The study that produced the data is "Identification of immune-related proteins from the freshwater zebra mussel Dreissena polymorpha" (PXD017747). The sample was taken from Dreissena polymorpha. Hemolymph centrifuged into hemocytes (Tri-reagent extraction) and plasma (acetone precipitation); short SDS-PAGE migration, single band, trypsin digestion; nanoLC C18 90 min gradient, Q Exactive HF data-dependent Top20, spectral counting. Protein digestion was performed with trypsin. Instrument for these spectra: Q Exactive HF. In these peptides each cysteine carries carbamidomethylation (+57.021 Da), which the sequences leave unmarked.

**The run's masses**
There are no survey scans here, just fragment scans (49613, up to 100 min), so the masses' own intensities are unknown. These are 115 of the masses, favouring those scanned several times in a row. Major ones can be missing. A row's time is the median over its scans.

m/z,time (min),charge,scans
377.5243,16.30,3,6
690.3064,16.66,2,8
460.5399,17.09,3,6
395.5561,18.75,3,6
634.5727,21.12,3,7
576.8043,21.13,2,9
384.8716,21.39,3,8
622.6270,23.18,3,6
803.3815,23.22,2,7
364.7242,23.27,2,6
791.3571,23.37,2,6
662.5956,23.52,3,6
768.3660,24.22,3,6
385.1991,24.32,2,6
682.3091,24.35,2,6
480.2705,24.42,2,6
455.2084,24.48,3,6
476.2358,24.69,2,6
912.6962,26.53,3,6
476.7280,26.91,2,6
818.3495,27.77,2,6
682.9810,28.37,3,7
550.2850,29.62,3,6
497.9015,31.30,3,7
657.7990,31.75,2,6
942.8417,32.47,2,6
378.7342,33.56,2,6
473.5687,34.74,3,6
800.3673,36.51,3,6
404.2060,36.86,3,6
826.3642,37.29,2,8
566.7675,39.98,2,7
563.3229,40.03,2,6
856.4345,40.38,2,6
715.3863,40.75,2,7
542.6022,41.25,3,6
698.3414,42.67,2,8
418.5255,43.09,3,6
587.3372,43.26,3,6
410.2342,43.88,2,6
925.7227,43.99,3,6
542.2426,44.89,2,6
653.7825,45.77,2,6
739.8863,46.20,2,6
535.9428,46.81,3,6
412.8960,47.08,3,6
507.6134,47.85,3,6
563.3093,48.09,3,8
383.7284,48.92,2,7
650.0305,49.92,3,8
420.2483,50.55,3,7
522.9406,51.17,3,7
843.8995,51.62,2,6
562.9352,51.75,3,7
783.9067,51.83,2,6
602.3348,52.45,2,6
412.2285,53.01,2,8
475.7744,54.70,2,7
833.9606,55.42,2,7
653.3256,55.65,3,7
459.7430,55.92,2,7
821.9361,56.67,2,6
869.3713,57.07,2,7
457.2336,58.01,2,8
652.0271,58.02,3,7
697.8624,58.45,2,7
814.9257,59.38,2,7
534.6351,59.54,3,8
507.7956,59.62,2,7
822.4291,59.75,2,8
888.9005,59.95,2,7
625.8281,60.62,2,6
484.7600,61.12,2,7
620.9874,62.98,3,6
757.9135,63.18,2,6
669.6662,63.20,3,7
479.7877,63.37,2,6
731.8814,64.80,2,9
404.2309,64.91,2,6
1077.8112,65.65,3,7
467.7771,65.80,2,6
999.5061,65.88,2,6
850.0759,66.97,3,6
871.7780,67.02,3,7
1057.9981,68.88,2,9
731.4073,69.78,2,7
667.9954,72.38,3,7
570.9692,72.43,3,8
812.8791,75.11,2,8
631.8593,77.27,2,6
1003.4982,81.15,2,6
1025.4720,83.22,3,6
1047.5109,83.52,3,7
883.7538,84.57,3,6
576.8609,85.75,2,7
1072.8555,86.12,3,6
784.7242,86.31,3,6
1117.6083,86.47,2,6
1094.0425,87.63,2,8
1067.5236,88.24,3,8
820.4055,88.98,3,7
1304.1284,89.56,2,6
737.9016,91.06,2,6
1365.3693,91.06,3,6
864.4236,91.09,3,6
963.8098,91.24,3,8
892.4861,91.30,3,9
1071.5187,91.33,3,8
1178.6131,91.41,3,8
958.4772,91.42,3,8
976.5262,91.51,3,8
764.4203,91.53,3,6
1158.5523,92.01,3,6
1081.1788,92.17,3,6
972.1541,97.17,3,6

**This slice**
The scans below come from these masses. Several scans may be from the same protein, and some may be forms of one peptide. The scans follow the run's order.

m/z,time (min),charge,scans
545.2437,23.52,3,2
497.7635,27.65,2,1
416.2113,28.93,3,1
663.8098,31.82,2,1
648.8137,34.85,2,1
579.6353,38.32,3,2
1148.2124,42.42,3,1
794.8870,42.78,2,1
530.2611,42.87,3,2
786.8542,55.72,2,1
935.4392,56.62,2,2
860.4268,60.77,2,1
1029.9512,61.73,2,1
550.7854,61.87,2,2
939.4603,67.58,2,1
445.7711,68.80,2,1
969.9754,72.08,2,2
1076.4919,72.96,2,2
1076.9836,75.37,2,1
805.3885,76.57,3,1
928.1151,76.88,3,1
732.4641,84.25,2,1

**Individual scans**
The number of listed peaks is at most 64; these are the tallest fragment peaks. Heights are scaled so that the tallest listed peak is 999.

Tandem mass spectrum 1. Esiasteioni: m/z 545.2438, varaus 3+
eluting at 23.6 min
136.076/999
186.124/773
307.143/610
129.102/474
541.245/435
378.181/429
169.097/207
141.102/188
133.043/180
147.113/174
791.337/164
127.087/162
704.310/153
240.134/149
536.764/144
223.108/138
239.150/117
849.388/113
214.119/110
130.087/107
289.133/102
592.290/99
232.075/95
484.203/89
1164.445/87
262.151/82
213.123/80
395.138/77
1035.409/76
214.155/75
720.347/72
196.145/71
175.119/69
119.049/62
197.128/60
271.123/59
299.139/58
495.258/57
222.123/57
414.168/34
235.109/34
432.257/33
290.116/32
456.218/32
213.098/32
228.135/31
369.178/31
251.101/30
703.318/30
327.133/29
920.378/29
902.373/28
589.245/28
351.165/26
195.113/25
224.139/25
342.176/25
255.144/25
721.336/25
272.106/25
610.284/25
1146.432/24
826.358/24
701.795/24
Interpreted peaks:
129.102,y1-H2O
130.087,y1-NH3
133.043,imm(C(cam))
136.076,imm(Y)
147.113,y1
186.124,a2
214.119,b2
223.108,internal-SY-CO
228.135,internal-VQ
232.075,internal-AC
235.109,internal-YA
251.101,internal-SY
271.123,y4^2+
289.133,y2-H2O
290.116,y2-NH3
299.139,internal-YY-CO
307.143,y2
327.133,internal-YY
342.176,b3
378.181,y3
395.138,internal-YAC
414.168,internal-SYY
541.245,y4
701.795,y11-H2O^2+
704.310,y5
791.337,y6
826.358,b7-NH3
902.373,y7-H2O
920.378,y7
1035.409,y8
1146.432,y9-H2O
1164.445,y9
Peptide: NVQKEDESYYACK [high, 99%]
Protein: Uncharacterized protein (DPMN_031592, A0A9D4M2L8)

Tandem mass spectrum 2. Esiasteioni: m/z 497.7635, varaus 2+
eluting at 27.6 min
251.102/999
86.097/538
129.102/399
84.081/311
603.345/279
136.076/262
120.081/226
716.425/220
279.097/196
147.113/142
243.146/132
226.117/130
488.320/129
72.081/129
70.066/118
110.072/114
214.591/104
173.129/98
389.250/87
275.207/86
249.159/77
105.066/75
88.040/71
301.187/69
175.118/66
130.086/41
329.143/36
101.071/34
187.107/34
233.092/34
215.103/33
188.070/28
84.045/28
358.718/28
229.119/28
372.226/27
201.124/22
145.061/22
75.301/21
Interpreted peaks:
72.081,imm(V)
84.081,imm(K-NH3)
86.097,imm(L/I)
88.040,a1
129.102,y1-H2O
130.086,y1-NH3
136.076,imm(Y)
147.113,y1
187.107,internal-DV-CO
201.124,internal-ID-CO
215.103,internal-DV
229.119,internal-ID
243.146,internal-NK
251.102,a2
275.207,y2
279.097,b2
329.143,internal-DVN
358.718,y6^2+
372.226,y3-NH3
389.250,y3
488.320,y4
603.345,y5
716.425,y6
Peptide: DYIDVNKK [high, 99%]
Protein: Uncharacterized protein (DPMN_031592, A0A9D4M2L8)

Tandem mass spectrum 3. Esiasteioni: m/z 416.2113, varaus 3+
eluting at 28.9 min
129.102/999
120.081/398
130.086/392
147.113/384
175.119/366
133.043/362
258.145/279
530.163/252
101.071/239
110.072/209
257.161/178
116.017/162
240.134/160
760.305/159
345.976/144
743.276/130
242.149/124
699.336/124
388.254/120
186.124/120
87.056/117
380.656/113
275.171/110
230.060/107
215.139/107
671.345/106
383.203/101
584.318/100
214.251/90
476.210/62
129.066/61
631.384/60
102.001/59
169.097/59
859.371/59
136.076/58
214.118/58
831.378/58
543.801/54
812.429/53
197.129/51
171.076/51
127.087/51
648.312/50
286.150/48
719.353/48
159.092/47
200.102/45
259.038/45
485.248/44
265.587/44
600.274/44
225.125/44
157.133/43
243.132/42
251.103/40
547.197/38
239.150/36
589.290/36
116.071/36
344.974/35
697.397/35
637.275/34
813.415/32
Interpreted peaks:
87.056,imm(N)
101.071,imm(Q)
129.102,y1-H2O
130.086,y1-NH3
133.043,a1
147.113,y1
257.161,y2-H2O
258.145,y2-NH3
265.587,b4-NH3^2+
275.171,y2
380.656,b6^2+
388.254,y3
485.248,internal-DRVN
530.163,b4-NH3
543.801,y9^2+
547.197,b4
743.276,b6-NH3
760.305,b6
831.378,a7
859.371,b7
Peptide: CDDRVNVLQK [high, 99%]
Protein: C-type lectin domain-containing protein (DPMN_160542, A0A9D4ENN9)

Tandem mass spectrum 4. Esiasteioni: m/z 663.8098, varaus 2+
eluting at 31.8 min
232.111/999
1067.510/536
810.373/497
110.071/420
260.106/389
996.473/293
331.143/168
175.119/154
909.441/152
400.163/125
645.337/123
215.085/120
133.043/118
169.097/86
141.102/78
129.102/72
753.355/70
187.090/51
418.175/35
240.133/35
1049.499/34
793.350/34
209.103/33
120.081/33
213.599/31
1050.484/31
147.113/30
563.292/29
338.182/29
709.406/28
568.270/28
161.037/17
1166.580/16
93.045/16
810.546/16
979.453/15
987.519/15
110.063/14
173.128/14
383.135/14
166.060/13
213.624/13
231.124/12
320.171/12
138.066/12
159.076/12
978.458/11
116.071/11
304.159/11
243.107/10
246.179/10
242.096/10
Interpreted peaks:
133.043,a1
159.076,internal-AS
175.119,y1
232.111,a2
242.096,b2-H2O
243.107,internal-GGQ
260.106,b2
304.159,y2
331.143,b3
400.163,b4-H2O
418.175,b4
568.270,y4
753.355,y6
793.350,y7-NH3
810.373,y7
909.441,y8
978.458,y9-H2O
979.453,y9-NH3
996.473,y9
1049.499,y10-H2O
1050.484,y10-NH3
1067.510,y10
1166.580,y11
Peptide: CVASVGGQTYER [high, 99%]
Protein: Uncharacterized protein (DPMN_031592, A0A9D4M2L8)

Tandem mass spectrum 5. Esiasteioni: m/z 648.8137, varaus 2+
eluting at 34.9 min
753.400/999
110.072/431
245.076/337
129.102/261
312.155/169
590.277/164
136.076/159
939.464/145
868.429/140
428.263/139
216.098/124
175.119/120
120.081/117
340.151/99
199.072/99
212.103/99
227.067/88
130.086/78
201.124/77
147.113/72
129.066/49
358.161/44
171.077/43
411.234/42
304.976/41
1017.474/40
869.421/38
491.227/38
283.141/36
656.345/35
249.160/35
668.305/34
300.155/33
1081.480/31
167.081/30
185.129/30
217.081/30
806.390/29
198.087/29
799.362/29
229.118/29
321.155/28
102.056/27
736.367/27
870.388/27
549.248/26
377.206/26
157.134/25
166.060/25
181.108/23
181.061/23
Interpreted peaks:
102.056,a1
157.134,internal-IA-CO
175.119,y1
185.129,internal-IA
201.124,internal-DI-CO
212.103,internal-PN
217.081,a2
227.067,b2-H2O
229.118,internal-DI
245.076,b2
300.155,internal-DIA
340.151,b3-H2O
358.161,b3
377.206,y7^2+
411.234,y4-NH3
428.263,y4
656.345,y6
736.367,y7-NH3
753.400,y7
868.429,y8
939.464,y9
Peptide: EDIADPNNPGVR [high, 99%]
Protein: Uncharacterized protein (DPMN_031592, A0A9D4M2L8)

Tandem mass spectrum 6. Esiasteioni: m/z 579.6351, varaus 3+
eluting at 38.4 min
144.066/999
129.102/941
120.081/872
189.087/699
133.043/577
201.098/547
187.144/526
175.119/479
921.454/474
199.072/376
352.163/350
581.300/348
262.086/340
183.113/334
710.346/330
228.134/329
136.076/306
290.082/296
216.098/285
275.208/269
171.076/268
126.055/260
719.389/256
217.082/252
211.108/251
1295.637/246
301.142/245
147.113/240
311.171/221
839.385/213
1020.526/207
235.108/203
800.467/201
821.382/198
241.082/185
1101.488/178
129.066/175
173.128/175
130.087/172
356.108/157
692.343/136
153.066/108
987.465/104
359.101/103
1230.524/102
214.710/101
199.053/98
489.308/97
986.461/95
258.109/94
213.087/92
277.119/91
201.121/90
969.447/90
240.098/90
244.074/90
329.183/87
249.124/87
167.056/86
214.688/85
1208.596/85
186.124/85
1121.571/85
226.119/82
Interpreted peaks:
129.102,y1-H2O
130.087,y1-NH3
147.113,y1
211.108,b2-NH3
228.134,b2
275.208,y2
311.171,b3-H2O
329.183,b3
489.308,y4
719.389,y6
921.454,y8
1020.526,y9
1121.571,y10
1208.596,y11
1295.637,y12
Peptide: LNTLSSTVSDTEVDKK [high, 99%]
Protein: C-type lectin domain-containing protein (DPMN_160542, A0A9D4ENN9)

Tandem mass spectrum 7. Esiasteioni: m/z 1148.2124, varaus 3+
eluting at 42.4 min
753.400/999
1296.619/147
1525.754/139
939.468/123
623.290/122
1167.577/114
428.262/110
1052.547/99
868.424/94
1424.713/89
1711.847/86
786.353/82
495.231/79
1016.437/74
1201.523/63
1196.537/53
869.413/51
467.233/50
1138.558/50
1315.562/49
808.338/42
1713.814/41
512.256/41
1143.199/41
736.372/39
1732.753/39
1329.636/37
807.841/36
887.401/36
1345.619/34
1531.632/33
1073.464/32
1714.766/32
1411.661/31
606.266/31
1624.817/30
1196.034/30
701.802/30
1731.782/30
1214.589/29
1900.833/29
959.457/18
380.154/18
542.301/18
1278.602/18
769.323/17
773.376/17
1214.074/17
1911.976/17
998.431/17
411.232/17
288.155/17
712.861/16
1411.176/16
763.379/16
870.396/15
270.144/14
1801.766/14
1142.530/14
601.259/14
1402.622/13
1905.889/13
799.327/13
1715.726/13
Compared with scan 5, this peptide measures about 2146.00 Da heavier. Shared peaks include that scan's y4, y7, y8 and y9.
Interpreted peaks:
270.144,internal-TVS-H2O
288.155,internal-TVS
411.232,y4-NH3
428.262,y4
467.233,a5
495.231,b5
542.301,y5
601.259,b11^2+
606.266,b6-NH3
623.290,b6
701.802,b13^2+
712.861,y13^2+
736.372,y7-NH3
753.400,y7
763.379,y14^2+
769.323,b7-NH3
786.353,b7
807.841,b15-H2O^2+
808.338,b15-NH3^2+
868.424,y8
887.401,b8
939.468,y9
998.431,b9-H2O
1016.437,b9
1052.547,y10
1073.464,b10
1142.530,prec-NH3^3+
1167.577,y11
1196.034,b22^2+
1196.537,b22^2+ 13C
1201.523,b11
1214.074,y23^2+
1278.602,y24^2+
1296.619,y12
1315.562,b12
1345.619,b25^2+
1402.622,b13
1424.713,y13
1525.754,y14
1531.632,b14
1624.817,y15
1711.847,y16
1731.782,b16
1801.766,b17-NH3
1900.833,b18-NH3
1911.976,y18
Peptide: VGSNHQYTEGQNSETVSVTKEDIADPNNPGVR [high, 99%]
Protein: Uncharacterized protein (DPMN_031592, A0A9D4M2L8)

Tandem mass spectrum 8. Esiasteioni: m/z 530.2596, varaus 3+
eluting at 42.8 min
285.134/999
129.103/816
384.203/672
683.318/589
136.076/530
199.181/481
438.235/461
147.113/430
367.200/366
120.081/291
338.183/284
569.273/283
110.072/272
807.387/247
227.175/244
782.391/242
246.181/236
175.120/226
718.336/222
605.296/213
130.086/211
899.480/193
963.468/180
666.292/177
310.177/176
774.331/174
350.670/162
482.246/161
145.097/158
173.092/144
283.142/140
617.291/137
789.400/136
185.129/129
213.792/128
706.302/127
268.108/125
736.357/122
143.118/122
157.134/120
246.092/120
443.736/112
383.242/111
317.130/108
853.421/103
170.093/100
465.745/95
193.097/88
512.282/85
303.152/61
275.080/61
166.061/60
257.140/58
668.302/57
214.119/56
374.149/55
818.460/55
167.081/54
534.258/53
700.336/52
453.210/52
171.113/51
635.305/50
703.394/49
Interpreted peaks:
120.081,imm(F)
129.103,y1-H2O
130.086,y1-NH3
136.076,imm(Y)
147.113,y1
310.177,y2
317.130,internal-NMA
367.200,y3
374.149,internal-NMAG
438.235,y4
534.258,b4
569.273,y5
617.291,b5-H2O
635.305,b5
666.292,y6-NH3
683.318,y6
718.336,b6-H2O
736.357,b6
782.391,y7
807.387,b7
853.421,y8
Peptide: KFEETTAVNMAGYK [high, 99%]
Protein: C-type lectin domain-containing protein (DPMN_160542, A0A9D4ENN9)

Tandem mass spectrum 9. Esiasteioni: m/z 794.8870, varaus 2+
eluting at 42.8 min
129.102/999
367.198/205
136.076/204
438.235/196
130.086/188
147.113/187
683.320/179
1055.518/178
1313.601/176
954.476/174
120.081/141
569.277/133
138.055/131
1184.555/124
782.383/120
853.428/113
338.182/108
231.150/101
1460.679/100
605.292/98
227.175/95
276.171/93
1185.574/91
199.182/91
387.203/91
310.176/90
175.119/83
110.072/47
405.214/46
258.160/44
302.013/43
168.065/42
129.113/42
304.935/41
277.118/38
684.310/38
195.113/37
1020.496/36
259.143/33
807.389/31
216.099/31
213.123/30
Same neutral mass as scan 8, at another charge and at about the same time. The peaks in common include that scan's y1, y2, y3, y4, y5, y6, y7 and y8.
Interpreted peaks:
120.081,imm(F)
129.102,y1-H2O
130.086,y1-NH3
136.076,imm(Y)
147.113,y1
258.160,b2-H2O
259.143,b2-NH3
276.171,b2
277.118,internal-FE
310.176,y2
367.198,y3
387.203,b3-H2O
405.214,b3
438.235,y4
569.277,y5
683.320,y6
782.383,y7
807.389,b7
853.428,y8
954.476,y9
1020.496,b9
1055.518,y10
1184.555,y11
1313.601,y12
1460.679,y13
Peptide: KFEETTAVNMAGYK [high, 99%]
Protein: C-type lectin domain-containing protein (DPMN_160542, A0A9D4ENN9)

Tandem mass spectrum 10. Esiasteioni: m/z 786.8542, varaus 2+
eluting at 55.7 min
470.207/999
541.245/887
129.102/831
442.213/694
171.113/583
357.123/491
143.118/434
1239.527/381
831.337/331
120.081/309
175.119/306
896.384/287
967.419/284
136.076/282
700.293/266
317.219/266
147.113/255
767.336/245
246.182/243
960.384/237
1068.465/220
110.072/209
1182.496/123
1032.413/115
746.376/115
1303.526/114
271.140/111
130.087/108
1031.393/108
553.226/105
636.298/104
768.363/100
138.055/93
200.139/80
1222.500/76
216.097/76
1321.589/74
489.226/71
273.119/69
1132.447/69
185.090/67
Interpreted peaks:
120.081,imm(F)
143.118,a2
171.113,b2
175.119,y1
271.140,internal-VGN
273.119,internal-GNT
489.226,y4-CH4SO
553.226,y4
636.298,y5-CH4SO
700.293,y5
767.336,y6-CH4SO
831.337,y6
960.384,y7
967.419,y8-CH4SO
1031.393,y8
1068.465,y9-CH4SO
1132.447,y9
1239.527,y11-CH4SO
1303.526,y11
Peptide: AVVGNTAEMFCM[Oxidation]AR [high, 99%]
Protein: Uncharacterized protein (DPMN_031592, A0A9D4M2L8)

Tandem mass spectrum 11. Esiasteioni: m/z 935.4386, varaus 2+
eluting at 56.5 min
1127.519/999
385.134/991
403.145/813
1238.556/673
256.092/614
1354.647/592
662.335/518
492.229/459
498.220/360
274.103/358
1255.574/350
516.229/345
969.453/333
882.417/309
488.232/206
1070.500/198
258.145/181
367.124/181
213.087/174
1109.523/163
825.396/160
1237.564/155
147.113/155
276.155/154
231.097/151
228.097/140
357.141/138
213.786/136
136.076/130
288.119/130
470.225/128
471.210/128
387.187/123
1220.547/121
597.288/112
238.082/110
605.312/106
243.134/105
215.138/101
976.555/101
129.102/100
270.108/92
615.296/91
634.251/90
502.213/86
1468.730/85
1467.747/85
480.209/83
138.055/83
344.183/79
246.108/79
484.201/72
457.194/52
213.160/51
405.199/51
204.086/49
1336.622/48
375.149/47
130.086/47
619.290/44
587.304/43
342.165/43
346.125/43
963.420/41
Interpreted peaks:
129.102,y1-H2O
130.086,y1-NH3
136.076,imm(Y)
147.113,y1
213.087,internal-TE-H2O
213.160,internal-IV
215.138,internal-EI-CO
231.097,internal-TE
243.134,internal-EI
246.108,a3
256.092,b3-H2O
258.145,y2-H2O
270.108,internal-GTE-H2O
274.103,b3
276.155,y2
288.119,internal-GTE
344.183,internal-TEI
346.125,internal-SEE
375.149,a4
385.134,b4-H2O
387.187,y3-H2O
403.145,b4
405.199,y3
488.232,a5
492.229,y4
498.220,b5-H2O
516.229,b5
587.304,y5-H2O
597.288,b6-H2O
605.312,y5
615.296,b6
619.290,y12-H2O^2+
662.335,y6
825.396,y7
882.417,y8
969.453,y9
1070.500,y10
1127.519,y11
1237.564,y12-H2O
1238.556,y12-NH3
1255.574,y12
1354.647,y13
Peptide: DGTEIVQGTSGYGLSEEK [high, 99%]
Protein: Uncharacterized protein (DPMN_031592, A0A9D4M2L8)

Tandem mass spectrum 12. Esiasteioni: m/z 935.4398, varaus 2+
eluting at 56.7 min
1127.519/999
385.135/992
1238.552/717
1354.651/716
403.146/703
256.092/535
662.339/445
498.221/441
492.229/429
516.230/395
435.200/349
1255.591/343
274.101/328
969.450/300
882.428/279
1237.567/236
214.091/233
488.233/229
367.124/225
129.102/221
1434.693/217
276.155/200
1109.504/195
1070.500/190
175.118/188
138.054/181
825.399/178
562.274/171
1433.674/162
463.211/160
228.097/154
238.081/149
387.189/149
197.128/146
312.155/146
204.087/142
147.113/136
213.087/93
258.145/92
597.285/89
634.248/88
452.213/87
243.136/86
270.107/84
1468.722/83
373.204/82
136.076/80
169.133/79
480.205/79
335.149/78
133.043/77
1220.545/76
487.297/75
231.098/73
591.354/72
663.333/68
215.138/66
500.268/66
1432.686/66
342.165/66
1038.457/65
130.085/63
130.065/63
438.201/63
Same precursor as scan 11 and at about the same time. Shared peaks include scan 11's y6, y7, y8, y9, y10, y11, y12 and y13.
Interpreted peaks:
129.102,y1-H2O
130.085,y1-NH3
136.076,imm(Y)
147.113,y1
213.087,internal-TE-H2O
215.138,internal-EI-CO
231.098,internal-TE
243.136,internal-EI
256.092,b3-H2O
258.145,y2-H2O
274.101,b3
276.155,y2
385.135,b4-H2O
387.189,y3-H2O
403.146,b4
488.233,a5
492.229,y4
498.221,b5-H2O
516.230,b5
597.285,b6-H2O
662.339,y6
825.399,y7
882.428,y8
969.450,y9
1070.500,y10
1109.504,y11-H2O
1127.519,y11
1237.567,y12-H2O
1238.552,y12-NH3
1255.591,y12
1354.651,y13
Peptide: DGTEIVQGTSGYGLSEEK [high, 99%]
Protein: Uncharacterized protein (DPMN_031592, A0A9D4M2L8)

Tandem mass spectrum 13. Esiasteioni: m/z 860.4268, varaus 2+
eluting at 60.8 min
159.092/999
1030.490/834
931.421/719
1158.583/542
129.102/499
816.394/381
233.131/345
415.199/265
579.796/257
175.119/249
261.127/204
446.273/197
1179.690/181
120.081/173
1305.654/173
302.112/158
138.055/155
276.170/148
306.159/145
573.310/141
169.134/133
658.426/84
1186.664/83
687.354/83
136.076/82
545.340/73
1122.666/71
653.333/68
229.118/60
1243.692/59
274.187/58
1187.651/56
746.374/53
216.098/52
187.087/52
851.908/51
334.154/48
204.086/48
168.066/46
Interpreted peaks:
120.081,imm(F)
159.092,imm(W)
175.119,y1
229.118,b2
274.187,y2
276.170,internal-FK
302.112,internal-DW
306.159,internal-WF-CO
334.154,internal-WF
415.199,b3
573.310,y5
579.796,y10^2+
653.333,y11^2+
687.354,y6
746.374,y12^2+
816.394,y7
851.908,prec-NH3^2+
931.421,y8
1030.490,y9
1158.583,y10
1305.654,y11
Peptide: IDWFKVDENGNQVR [high, 99%]
Protein: Uncharacterized protein (DPMN_031592, A0A9D4M2L8)

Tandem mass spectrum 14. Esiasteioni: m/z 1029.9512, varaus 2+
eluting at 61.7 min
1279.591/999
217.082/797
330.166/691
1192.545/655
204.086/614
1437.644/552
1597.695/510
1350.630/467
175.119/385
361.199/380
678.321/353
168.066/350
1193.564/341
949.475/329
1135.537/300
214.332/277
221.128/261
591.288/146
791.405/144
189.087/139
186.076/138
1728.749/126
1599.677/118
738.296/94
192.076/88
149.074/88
Interpreted peaks:
175.119,y1
189.087,a2
217.082,b2
330.166,b3
361.199,y2
591.288,y4
678.321,y5
791.405,y6
949.475,y8
1135.537,y10
1279.591,y12
1350.630,y13
1597.695,y15
Peptide: SEIMCSASGGEGTLSTEWR isolated at M+1 [high, 99%]
Protein: Uncharacterized protein (DPMN_031592, A0A9D4M2L8)

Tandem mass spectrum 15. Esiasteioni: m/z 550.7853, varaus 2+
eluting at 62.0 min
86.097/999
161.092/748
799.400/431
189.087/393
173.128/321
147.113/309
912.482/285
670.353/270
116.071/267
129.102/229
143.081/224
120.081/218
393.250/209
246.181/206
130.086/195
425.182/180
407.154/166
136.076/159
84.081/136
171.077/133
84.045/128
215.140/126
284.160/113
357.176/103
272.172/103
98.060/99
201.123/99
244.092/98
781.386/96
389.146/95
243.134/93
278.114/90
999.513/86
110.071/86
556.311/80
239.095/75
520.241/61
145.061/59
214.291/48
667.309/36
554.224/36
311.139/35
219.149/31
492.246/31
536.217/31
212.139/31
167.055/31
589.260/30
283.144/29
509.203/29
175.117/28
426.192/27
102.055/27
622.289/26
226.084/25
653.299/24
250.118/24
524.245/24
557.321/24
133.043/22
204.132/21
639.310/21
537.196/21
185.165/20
Interpreted peaks:
84.045,imm(E-H2O)
84.081,imm(K-NH3)
86.097,imm(L/I)
102.055,imm(E)
120.081,imm(F)
129.102,y1-H2O
130.086,y1-NH3
136.076,imm(Y)
147.113,y1
161.092,a2
171.077,b2-H2O
173.128,internal-SL-CO
189.087,b2
201.123,internal-SL
215.140,internal-LE-CO
226.084,internal-EN-H2O
243.134,internal-LE
244.092,internal-EN
246.181,y2
250.118,internal-NY-CO
278.114,internal-NY
283.144,internal-YF-CO
284.160,b3-H2O
311.139,internal-YF
357.176,internal-LEN
389.146,internal-ENY-H2O
393.250,y3
407.154,internal-ENY
425.182,internal-NYF
520.241,internal-LENY
554.224,internal-ENYF
556.311,y4
670.353,y5
781.386,y6-H2O
799.400,y6
912.482,y7
999.513,y8
Peptide: TSLENYFVK [high, 99%]
Protein: C-type lectin domain-containing protein (DPMN_160542, A0A9D4ENN9)

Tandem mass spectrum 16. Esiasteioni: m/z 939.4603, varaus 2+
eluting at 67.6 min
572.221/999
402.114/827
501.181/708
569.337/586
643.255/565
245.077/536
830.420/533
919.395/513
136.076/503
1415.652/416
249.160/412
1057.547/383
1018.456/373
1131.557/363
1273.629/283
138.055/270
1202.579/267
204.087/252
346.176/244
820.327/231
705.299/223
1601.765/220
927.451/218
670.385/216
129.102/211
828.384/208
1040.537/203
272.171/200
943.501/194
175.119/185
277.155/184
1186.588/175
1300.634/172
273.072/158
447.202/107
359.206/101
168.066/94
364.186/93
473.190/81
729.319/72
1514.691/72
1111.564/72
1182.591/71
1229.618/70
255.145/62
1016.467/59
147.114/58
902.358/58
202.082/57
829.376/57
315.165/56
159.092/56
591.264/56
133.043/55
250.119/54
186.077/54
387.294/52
Interpreted peaks:
133.043,imm(C(cam))
136.076,imm(Y)
175.119,y1
249.160,a2
255.145,y2-NH3
272.171,y2
277.155,b2
346.176,b3-H2O
359.206,y3
364.186,b3
569.337,y5
670.385,y6
830.420,y7
943.501,y8
1057.547,y9
1186.588,y10
1300.634,y11
1415.652,y12
1601.765,y14
Peptide: YLSVDNENICTPLSPR [high, 99%]
Protein: Uncharacterized protein (DPMN_003952, A0A9D4MMJ4)

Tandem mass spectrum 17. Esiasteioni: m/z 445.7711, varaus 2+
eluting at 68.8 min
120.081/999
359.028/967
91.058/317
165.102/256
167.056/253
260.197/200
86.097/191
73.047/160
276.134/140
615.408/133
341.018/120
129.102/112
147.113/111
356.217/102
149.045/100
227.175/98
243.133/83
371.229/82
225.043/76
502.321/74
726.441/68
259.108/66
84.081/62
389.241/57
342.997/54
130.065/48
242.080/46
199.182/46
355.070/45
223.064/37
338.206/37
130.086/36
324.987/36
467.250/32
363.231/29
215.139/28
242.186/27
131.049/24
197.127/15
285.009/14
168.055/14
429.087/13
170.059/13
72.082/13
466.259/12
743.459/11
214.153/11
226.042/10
Interpreted peaks:
84.081,imm(K-NH3)
86.097,imm(L/I)
120.081,imm(F)
129.102,y1-H2O
130.086,y1-NH3
147.113,y1
199.182,internal-IL-CO
215.139,internal-LE-CO
227.175,internal-IL
242.186,y2-H2O
243.133,internal-LE
259.108,b2-NH3
260.197,y2
276.134,b2
338.206,internal-ILE-H2O
356.217,internal-ILE
363.231,y6-H2O^2+
371.229,y3-H2O
389.241,y3
502.321,y4
615.408,y5
726.441,y6-NH3
743.459,y6
Peptide: FQILELK [fairly high, 95%]
Protein: C-type lectin domain-containing protein (DPMN_160542, A0A9D4ENN9)

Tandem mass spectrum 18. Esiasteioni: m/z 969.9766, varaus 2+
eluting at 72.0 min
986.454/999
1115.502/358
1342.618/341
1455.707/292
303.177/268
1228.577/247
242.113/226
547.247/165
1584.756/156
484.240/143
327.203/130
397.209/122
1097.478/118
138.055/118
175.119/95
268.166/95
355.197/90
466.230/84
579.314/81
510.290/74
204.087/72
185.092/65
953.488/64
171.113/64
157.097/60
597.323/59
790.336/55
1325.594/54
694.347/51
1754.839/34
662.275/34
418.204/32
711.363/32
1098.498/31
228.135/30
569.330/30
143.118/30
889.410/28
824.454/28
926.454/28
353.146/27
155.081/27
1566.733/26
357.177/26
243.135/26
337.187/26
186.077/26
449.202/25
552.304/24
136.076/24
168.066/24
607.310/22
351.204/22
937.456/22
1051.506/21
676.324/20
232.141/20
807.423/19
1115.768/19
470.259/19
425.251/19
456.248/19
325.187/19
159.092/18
Interpreted peaks:
143.118,internal-GL-CO
155.081,internal-PG
157.097,a2
171.113,internal-GL
175.119,y1
185.092,b2
228.135,internal-LN
232.141,y2
242.113,b3
243.135,internal-LE
268.166,internal-PGL
303.177,y3
325.187,internal-PVQ
327.203,a4
337.187,b4-H2O
355.197,b4
357.177,internal-ELN
397.209,internal-PGLE
418.204,y4
456.248,a5
466.230,b5-H2O
470.259,internal-LELN
484.240,b5
510.290,internal-PGLEL
547.247,y5
569.330,a6
579.314,b6-H2O
597.323,b6
662.275,y6
694.347,b7-NH3
711.363,b7
790.336,y7
807.423,b8-NH3
824.454,b8
889.410,y8
926.454,y17^2+
953.488,b9
986.454,y9
1097.478,y10-H2O
1115.502,y10
1228.577,y11
1325.594,y12-NH3
1342.618,y12
1455.707,y13
1566.733,y14-H2O
1584.756,y14
1754.839,y16
Peptide: SPGLELNLEPVQDEDAGR [high, 99%]
Protein: Uncharacterized protein (DPMN_031592, A0A9D4M2L8)

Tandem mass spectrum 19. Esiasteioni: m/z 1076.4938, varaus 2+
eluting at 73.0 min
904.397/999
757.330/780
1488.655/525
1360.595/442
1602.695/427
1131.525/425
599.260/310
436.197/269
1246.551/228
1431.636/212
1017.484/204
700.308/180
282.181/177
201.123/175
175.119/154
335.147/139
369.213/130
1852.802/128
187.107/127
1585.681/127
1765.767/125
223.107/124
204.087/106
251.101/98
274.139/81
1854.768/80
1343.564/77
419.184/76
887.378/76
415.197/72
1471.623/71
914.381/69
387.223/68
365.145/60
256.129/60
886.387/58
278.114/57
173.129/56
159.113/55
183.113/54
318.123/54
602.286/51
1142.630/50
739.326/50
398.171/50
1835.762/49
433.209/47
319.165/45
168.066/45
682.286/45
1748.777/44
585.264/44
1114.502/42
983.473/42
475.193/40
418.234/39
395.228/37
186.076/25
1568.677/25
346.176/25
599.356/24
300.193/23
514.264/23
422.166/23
Interpreted peaks:
159.113,internal-SV-CO
173.129,a2
175.119,y1
183.113,b2-H2O
187.107,internal-SV
201.123,b2
223.107,internal-SY-CO
251.101,internal-SY
256.129,internal-SVS-H2O
274.139,internal-SVS
278.114,internal-YN
282.181,b3-H2O
300.193,b3
318.123,y2-NH3
335.147,y2
365.145,internal-SYN
369.213,b4-H2O
387.223,b4
422.166,internal-SYNG
436.197,y3
599.260,y4
700.308,y5
739.326,y6-H2O
757.330,y6
886.387,y7-H2O
887.378,y7-NH3
904.397,y7
1017.484,y8
1114.502,y9-NH3
1131.525,y9
1246.551,y10
1343.564,y11-NH3
1360.595,y11
1431.636,y12
1471.623,y13-NH3
1488.655,y13
1585.681,y14-NH3
1602.695,y14
1765.767,y15
1835.762,y16-NH3
1852.802,y16
Peptide: LSVSYNGANDNIFGTYTCR [high, 99%]
Protein: Uncharacterized protein (DPMN_031592, A0A9D4M2L8)

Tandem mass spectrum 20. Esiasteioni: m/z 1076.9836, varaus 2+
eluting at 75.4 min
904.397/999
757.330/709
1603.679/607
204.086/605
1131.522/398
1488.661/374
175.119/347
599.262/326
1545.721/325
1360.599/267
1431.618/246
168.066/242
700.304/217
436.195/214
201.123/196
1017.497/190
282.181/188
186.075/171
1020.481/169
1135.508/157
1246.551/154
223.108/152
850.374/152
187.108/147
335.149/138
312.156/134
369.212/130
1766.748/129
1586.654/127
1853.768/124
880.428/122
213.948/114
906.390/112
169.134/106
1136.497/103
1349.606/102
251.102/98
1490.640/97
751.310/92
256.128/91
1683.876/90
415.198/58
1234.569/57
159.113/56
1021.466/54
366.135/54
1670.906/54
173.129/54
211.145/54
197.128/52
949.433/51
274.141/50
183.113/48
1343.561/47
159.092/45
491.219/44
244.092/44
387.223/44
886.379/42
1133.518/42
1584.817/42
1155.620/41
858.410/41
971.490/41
Against scan 19, this peptide measures about 0.98 Da heavier. Shared peaks include that scan's y6, y7, y8, y9, y10, y11, y12 and y13. Shifted by that mass: that scan's y14 to 1603.679, y15 to 1766.748, y16 to 1853.768.
Interpreted peaks:
159.113,internal-SV-CO
173.129,a2
175.119,y1
183.113,b2-H2O
187.108,internal-SV
201.123,b2
223.108,internal-SY-CO
244.092,internal-N[Deamidated]GA
251.102,internal-SY
256.128,internal-SVS-H2O
274.141,internal-SVS
282.181,b3-H2O
335.149,y2
369.212,b4-H2O
387.223,b4
436.195,y3
599.262,y4
700.304,y5
757.330,y6
886.379,y7-H2O
904.397,y7
1017.497,y8
1131.522,y9
1136.497,b11
1246.551,y10
1343.561,y11-NH3
1360.599,y11
1431.618,y12
1488.661,y13
1586.654,y14-NH3
1603.679,y14
1766.748,y15
1853.768,y16
Peptide: LSVSYN[Deamidated]GANDNIFGTYTCR [high, 99%]
Protein: Uncharacterized protein (DPMN_031592, A0A9D4M2L8)

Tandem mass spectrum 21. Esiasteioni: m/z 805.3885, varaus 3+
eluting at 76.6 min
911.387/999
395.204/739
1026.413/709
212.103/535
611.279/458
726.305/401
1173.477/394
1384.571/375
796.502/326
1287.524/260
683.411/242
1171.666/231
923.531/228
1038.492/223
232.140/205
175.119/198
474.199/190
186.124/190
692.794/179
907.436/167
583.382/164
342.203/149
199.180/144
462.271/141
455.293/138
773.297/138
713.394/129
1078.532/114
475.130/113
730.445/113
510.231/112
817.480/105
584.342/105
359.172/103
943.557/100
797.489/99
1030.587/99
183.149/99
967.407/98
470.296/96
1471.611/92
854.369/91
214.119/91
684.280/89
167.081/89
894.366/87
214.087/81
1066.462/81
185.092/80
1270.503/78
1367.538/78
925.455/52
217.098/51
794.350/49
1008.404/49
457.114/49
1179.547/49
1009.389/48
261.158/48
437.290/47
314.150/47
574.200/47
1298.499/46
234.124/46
Interpreted peaks:
167.081,internal-SP-H2O
175.119,y1
185.092,internal-SP
186.124,a2
212.103,internal-PN
214.119,b2
232.140,y2
261.158,internal-LF
342.203,b6^2+
359.172,internal-PNF
395.204,y3
437.290,b4-H2O
455.293,b4
470.296,internal-VKLE
474.199,internal-PNFD
510.231,y4
584.342,b5
611.279,y5
683.411,b6
684.280,y12-NH3^2+
692.794,y12^2+
726.305,y6
796.502,b7
854.369,y7
894.366,y8-NH3
911.387,y8
943.557,b8
1008.404,y9-H2O
1009.389,y9-NH3
1026.413,y9
1030.587,b9
1173.477,y10
1270.503,y11-NH3
1287.524,y11
1367.538,y12-NH3
1384.571,y12
1471.611,y13
Peptide: NVKLEVLFSPNFDGQDTDYGR [fairly high, 90%]
Protein: Uncharacterized protein (DPMN_031592, A0A9D4M2L8)

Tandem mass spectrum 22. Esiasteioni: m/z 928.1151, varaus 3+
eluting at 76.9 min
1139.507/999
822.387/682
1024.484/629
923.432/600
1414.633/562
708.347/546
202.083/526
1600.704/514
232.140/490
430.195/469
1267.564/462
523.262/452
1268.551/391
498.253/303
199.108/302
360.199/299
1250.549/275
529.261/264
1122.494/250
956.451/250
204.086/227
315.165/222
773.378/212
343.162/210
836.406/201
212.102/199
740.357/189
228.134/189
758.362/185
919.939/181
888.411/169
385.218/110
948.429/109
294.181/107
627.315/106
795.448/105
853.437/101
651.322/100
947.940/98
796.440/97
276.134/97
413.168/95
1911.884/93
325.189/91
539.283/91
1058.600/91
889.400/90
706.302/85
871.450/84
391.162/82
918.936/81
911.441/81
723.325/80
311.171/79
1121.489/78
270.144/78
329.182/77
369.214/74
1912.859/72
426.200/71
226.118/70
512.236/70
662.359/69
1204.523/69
Interpreted peaks:
199.108,internal-PT
202.083,b2
228.134,internal-NL
232.140,y2
276.134,internal-FQ
311.171,internal-VQT-H2O
315.165,b3
329.182,internal-VQT
343.162,internal-NLD
360.199,y3
369.214,internal-PTIG
391.162,internal-FQD
413.168,b4-NH3
430.195,b4
498.253,internal-PTIGE
512.236,b5-NH3
523.262,y4
529.261,b5
651.322,y5
708.347,y6
740.357,b7-H2O
758.362,b7
822.387,y7
853.437,b8-H2O
871.450,b8
923.432,y8
947.940,y17-NH3^2+
956.451,y17^2+
1024.484,y9
1121.489,y10-H2O
1139.507,y10
1250.549,y11-NH3
1267.564,y11
1414.633,y12
1600.704,y14
1911.884,y17
Peptide: SNLDVQTIPTIGEFQDTTNGQYQGR [high, 99%]
Protein: Uncharacterized protein (DPMN_031592, A0A9D4M2L8)

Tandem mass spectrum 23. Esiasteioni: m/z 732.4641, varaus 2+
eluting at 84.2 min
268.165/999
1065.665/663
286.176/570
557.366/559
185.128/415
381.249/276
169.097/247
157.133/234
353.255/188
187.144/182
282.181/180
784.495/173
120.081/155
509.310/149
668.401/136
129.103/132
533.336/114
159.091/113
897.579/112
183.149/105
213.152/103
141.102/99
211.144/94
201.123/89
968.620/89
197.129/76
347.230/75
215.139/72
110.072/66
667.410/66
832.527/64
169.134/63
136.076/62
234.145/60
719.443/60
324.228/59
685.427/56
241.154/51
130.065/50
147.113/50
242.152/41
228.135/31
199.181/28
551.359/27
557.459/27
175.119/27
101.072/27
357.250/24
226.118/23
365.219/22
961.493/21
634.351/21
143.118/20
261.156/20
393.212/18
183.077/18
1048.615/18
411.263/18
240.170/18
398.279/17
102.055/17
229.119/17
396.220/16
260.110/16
Interpreted peaks:
101.072,imm(Q)
129.103,y1-H2O
141.102,internal-PA-CO
147.113,y1
157.133,a2
169.097,internal-PA
183.149,internal-IP-CO
185.128,b2
187.144,internal-LT-CO
197.129,internal-LT-H2O
201.123,internal-LS
211.144,internal-IP
215.139,internal-LT
226.118,internal-QP
228.135,internal-VQ
234.145,y2
268.165,b3-H2O
282.181,internal-IPA
286.176,b3
324.228,internal-PLL
347.230,y3
381.249,b4-H2O
411.263,internal-PLLS
509.310,internal-PAIVQ
533.336,y10^2+
557.366,y5
667.410,y6-H2O
668.401,y6-NH3
685.427,y6
784.495,y7
897.579,y8
968.620,y9
1065.665,y10
Peptide: ALTIPAIVQPLLSK [high, 99%]
Protein: Uncharacterized protein (DPMN_031592, A0A9D4M2L8)

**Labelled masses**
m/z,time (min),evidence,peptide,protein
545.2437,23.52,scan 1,NVQKEDESYYACK,Uncharacterized protein (A0A9D4M2L8)
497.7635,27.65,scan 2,DYIDVNKK,Uncharacterized protein (A0A9D4M2L8)
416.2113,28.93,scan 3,CDDRVNVLQK,C-type lectin domain-containing protein (A0A9D4ENN9)
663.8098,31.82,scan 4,CVASVGGQTYER,Uncharacterized protein (A0A9D4M2L8)
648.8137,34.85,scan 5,EDIADPNNPGVR,Uncharacterized protein (A0A9D4M2L8)
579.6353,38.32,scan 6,LNTLSSTVSDTEVDKK,C-type lectin domain-containing protein (A0A9D4ENN9)
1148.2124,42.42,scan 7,VGSNHQYTEGQNSETVSVTKEDIADPNNPGVR,Uncharacterized protein (A0A9D4M2L8)
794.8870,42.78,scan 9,KFEETTAVNMAGYK,C-type lectin domain-containing protein (A0A9D4ENN9)
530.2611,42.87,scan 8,KFEETTAVNMAGYK,C-type lectin domain-containing protein (A0A9D4ENN9)
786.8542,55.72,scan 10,AVVGNTAEMFCM[Oxidation]AR,Uncharacterized protein (A0A9D4M2L8)
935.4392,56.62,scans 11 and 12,DGTEIVQGTSGYGLSEEK,Uncharacterized protein (A0A9D4M2L8)
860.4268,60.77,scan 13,IDWFKVDENGNQVR,Uncharacterized protein (A0A9D4M2L8)
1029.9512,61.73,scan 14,SEIMCSASGGEGTLSTEWR isolated at M+1,Uncharacterized protein (A0A9D4M2L8)
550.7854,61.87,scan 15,TSLENYFVK,C-type lectin domain-containing protein (A0A9D4ENN9)
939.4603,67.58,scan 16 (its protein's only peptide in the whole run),YLSVDNENICTPLSPR,Uncharacterized protein (A0A9D4MMJ4) (rests on one peptide)
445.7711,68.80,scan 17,FQILELK,C-type lectin domain-containing protein (A0A9D4ENN9)
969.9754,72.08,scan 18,SPGLELNLEPVQDEDAGR,Uncharacterized protein (A0A9D4M2L8)
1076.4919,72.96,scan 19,LSVSYNGANDNIFGTYTCR,Uncharacterized protein (A0A9D4M2L8)
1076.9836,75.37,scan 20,LSVSYN[Deamidated]GANDNIFGTYTCR,Uncharacterized protein (A0A9D4M2L8)
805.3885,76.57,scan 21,NVKLEVLFSPNFDGQDTDYGR,Uncharacterized protein (A0A9D4M2L8)
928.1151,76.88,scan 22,SNLDVQTIPTIGEFQDTTNGQYQGR,Uncharacterized protein (A0A9D4M2L8)
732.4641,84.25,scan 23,ALTIPAIVQPLLSK,Uncharacterized protein (A0A9D4M2L8)

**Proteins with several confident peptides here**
- Scans 1, 2, 4, 5, 7, 10, 11, 12, 13, 14, 18, 19, 20, 21, 22 and 23: 14 peptides of Uncharacterized protein (DPMN_031592, A0A9D4M2L8). These scans cover residues 61-78, 81-92, 119-137, 190-203, 205-218, 225-238, 264-276, 295-319, 343-374, 404-424, 457-474, 488-506 and 582-589 of its 913 residues.
- Scans 3, 6, 8, 9, 15 and 17: 5 peptides of C-type lectin domain-containing protein (DPMN_160542, A0A9D4ENN9). These scans cover residues 51-57, 109-124, 241-264 and 374-382 of its 459 residues.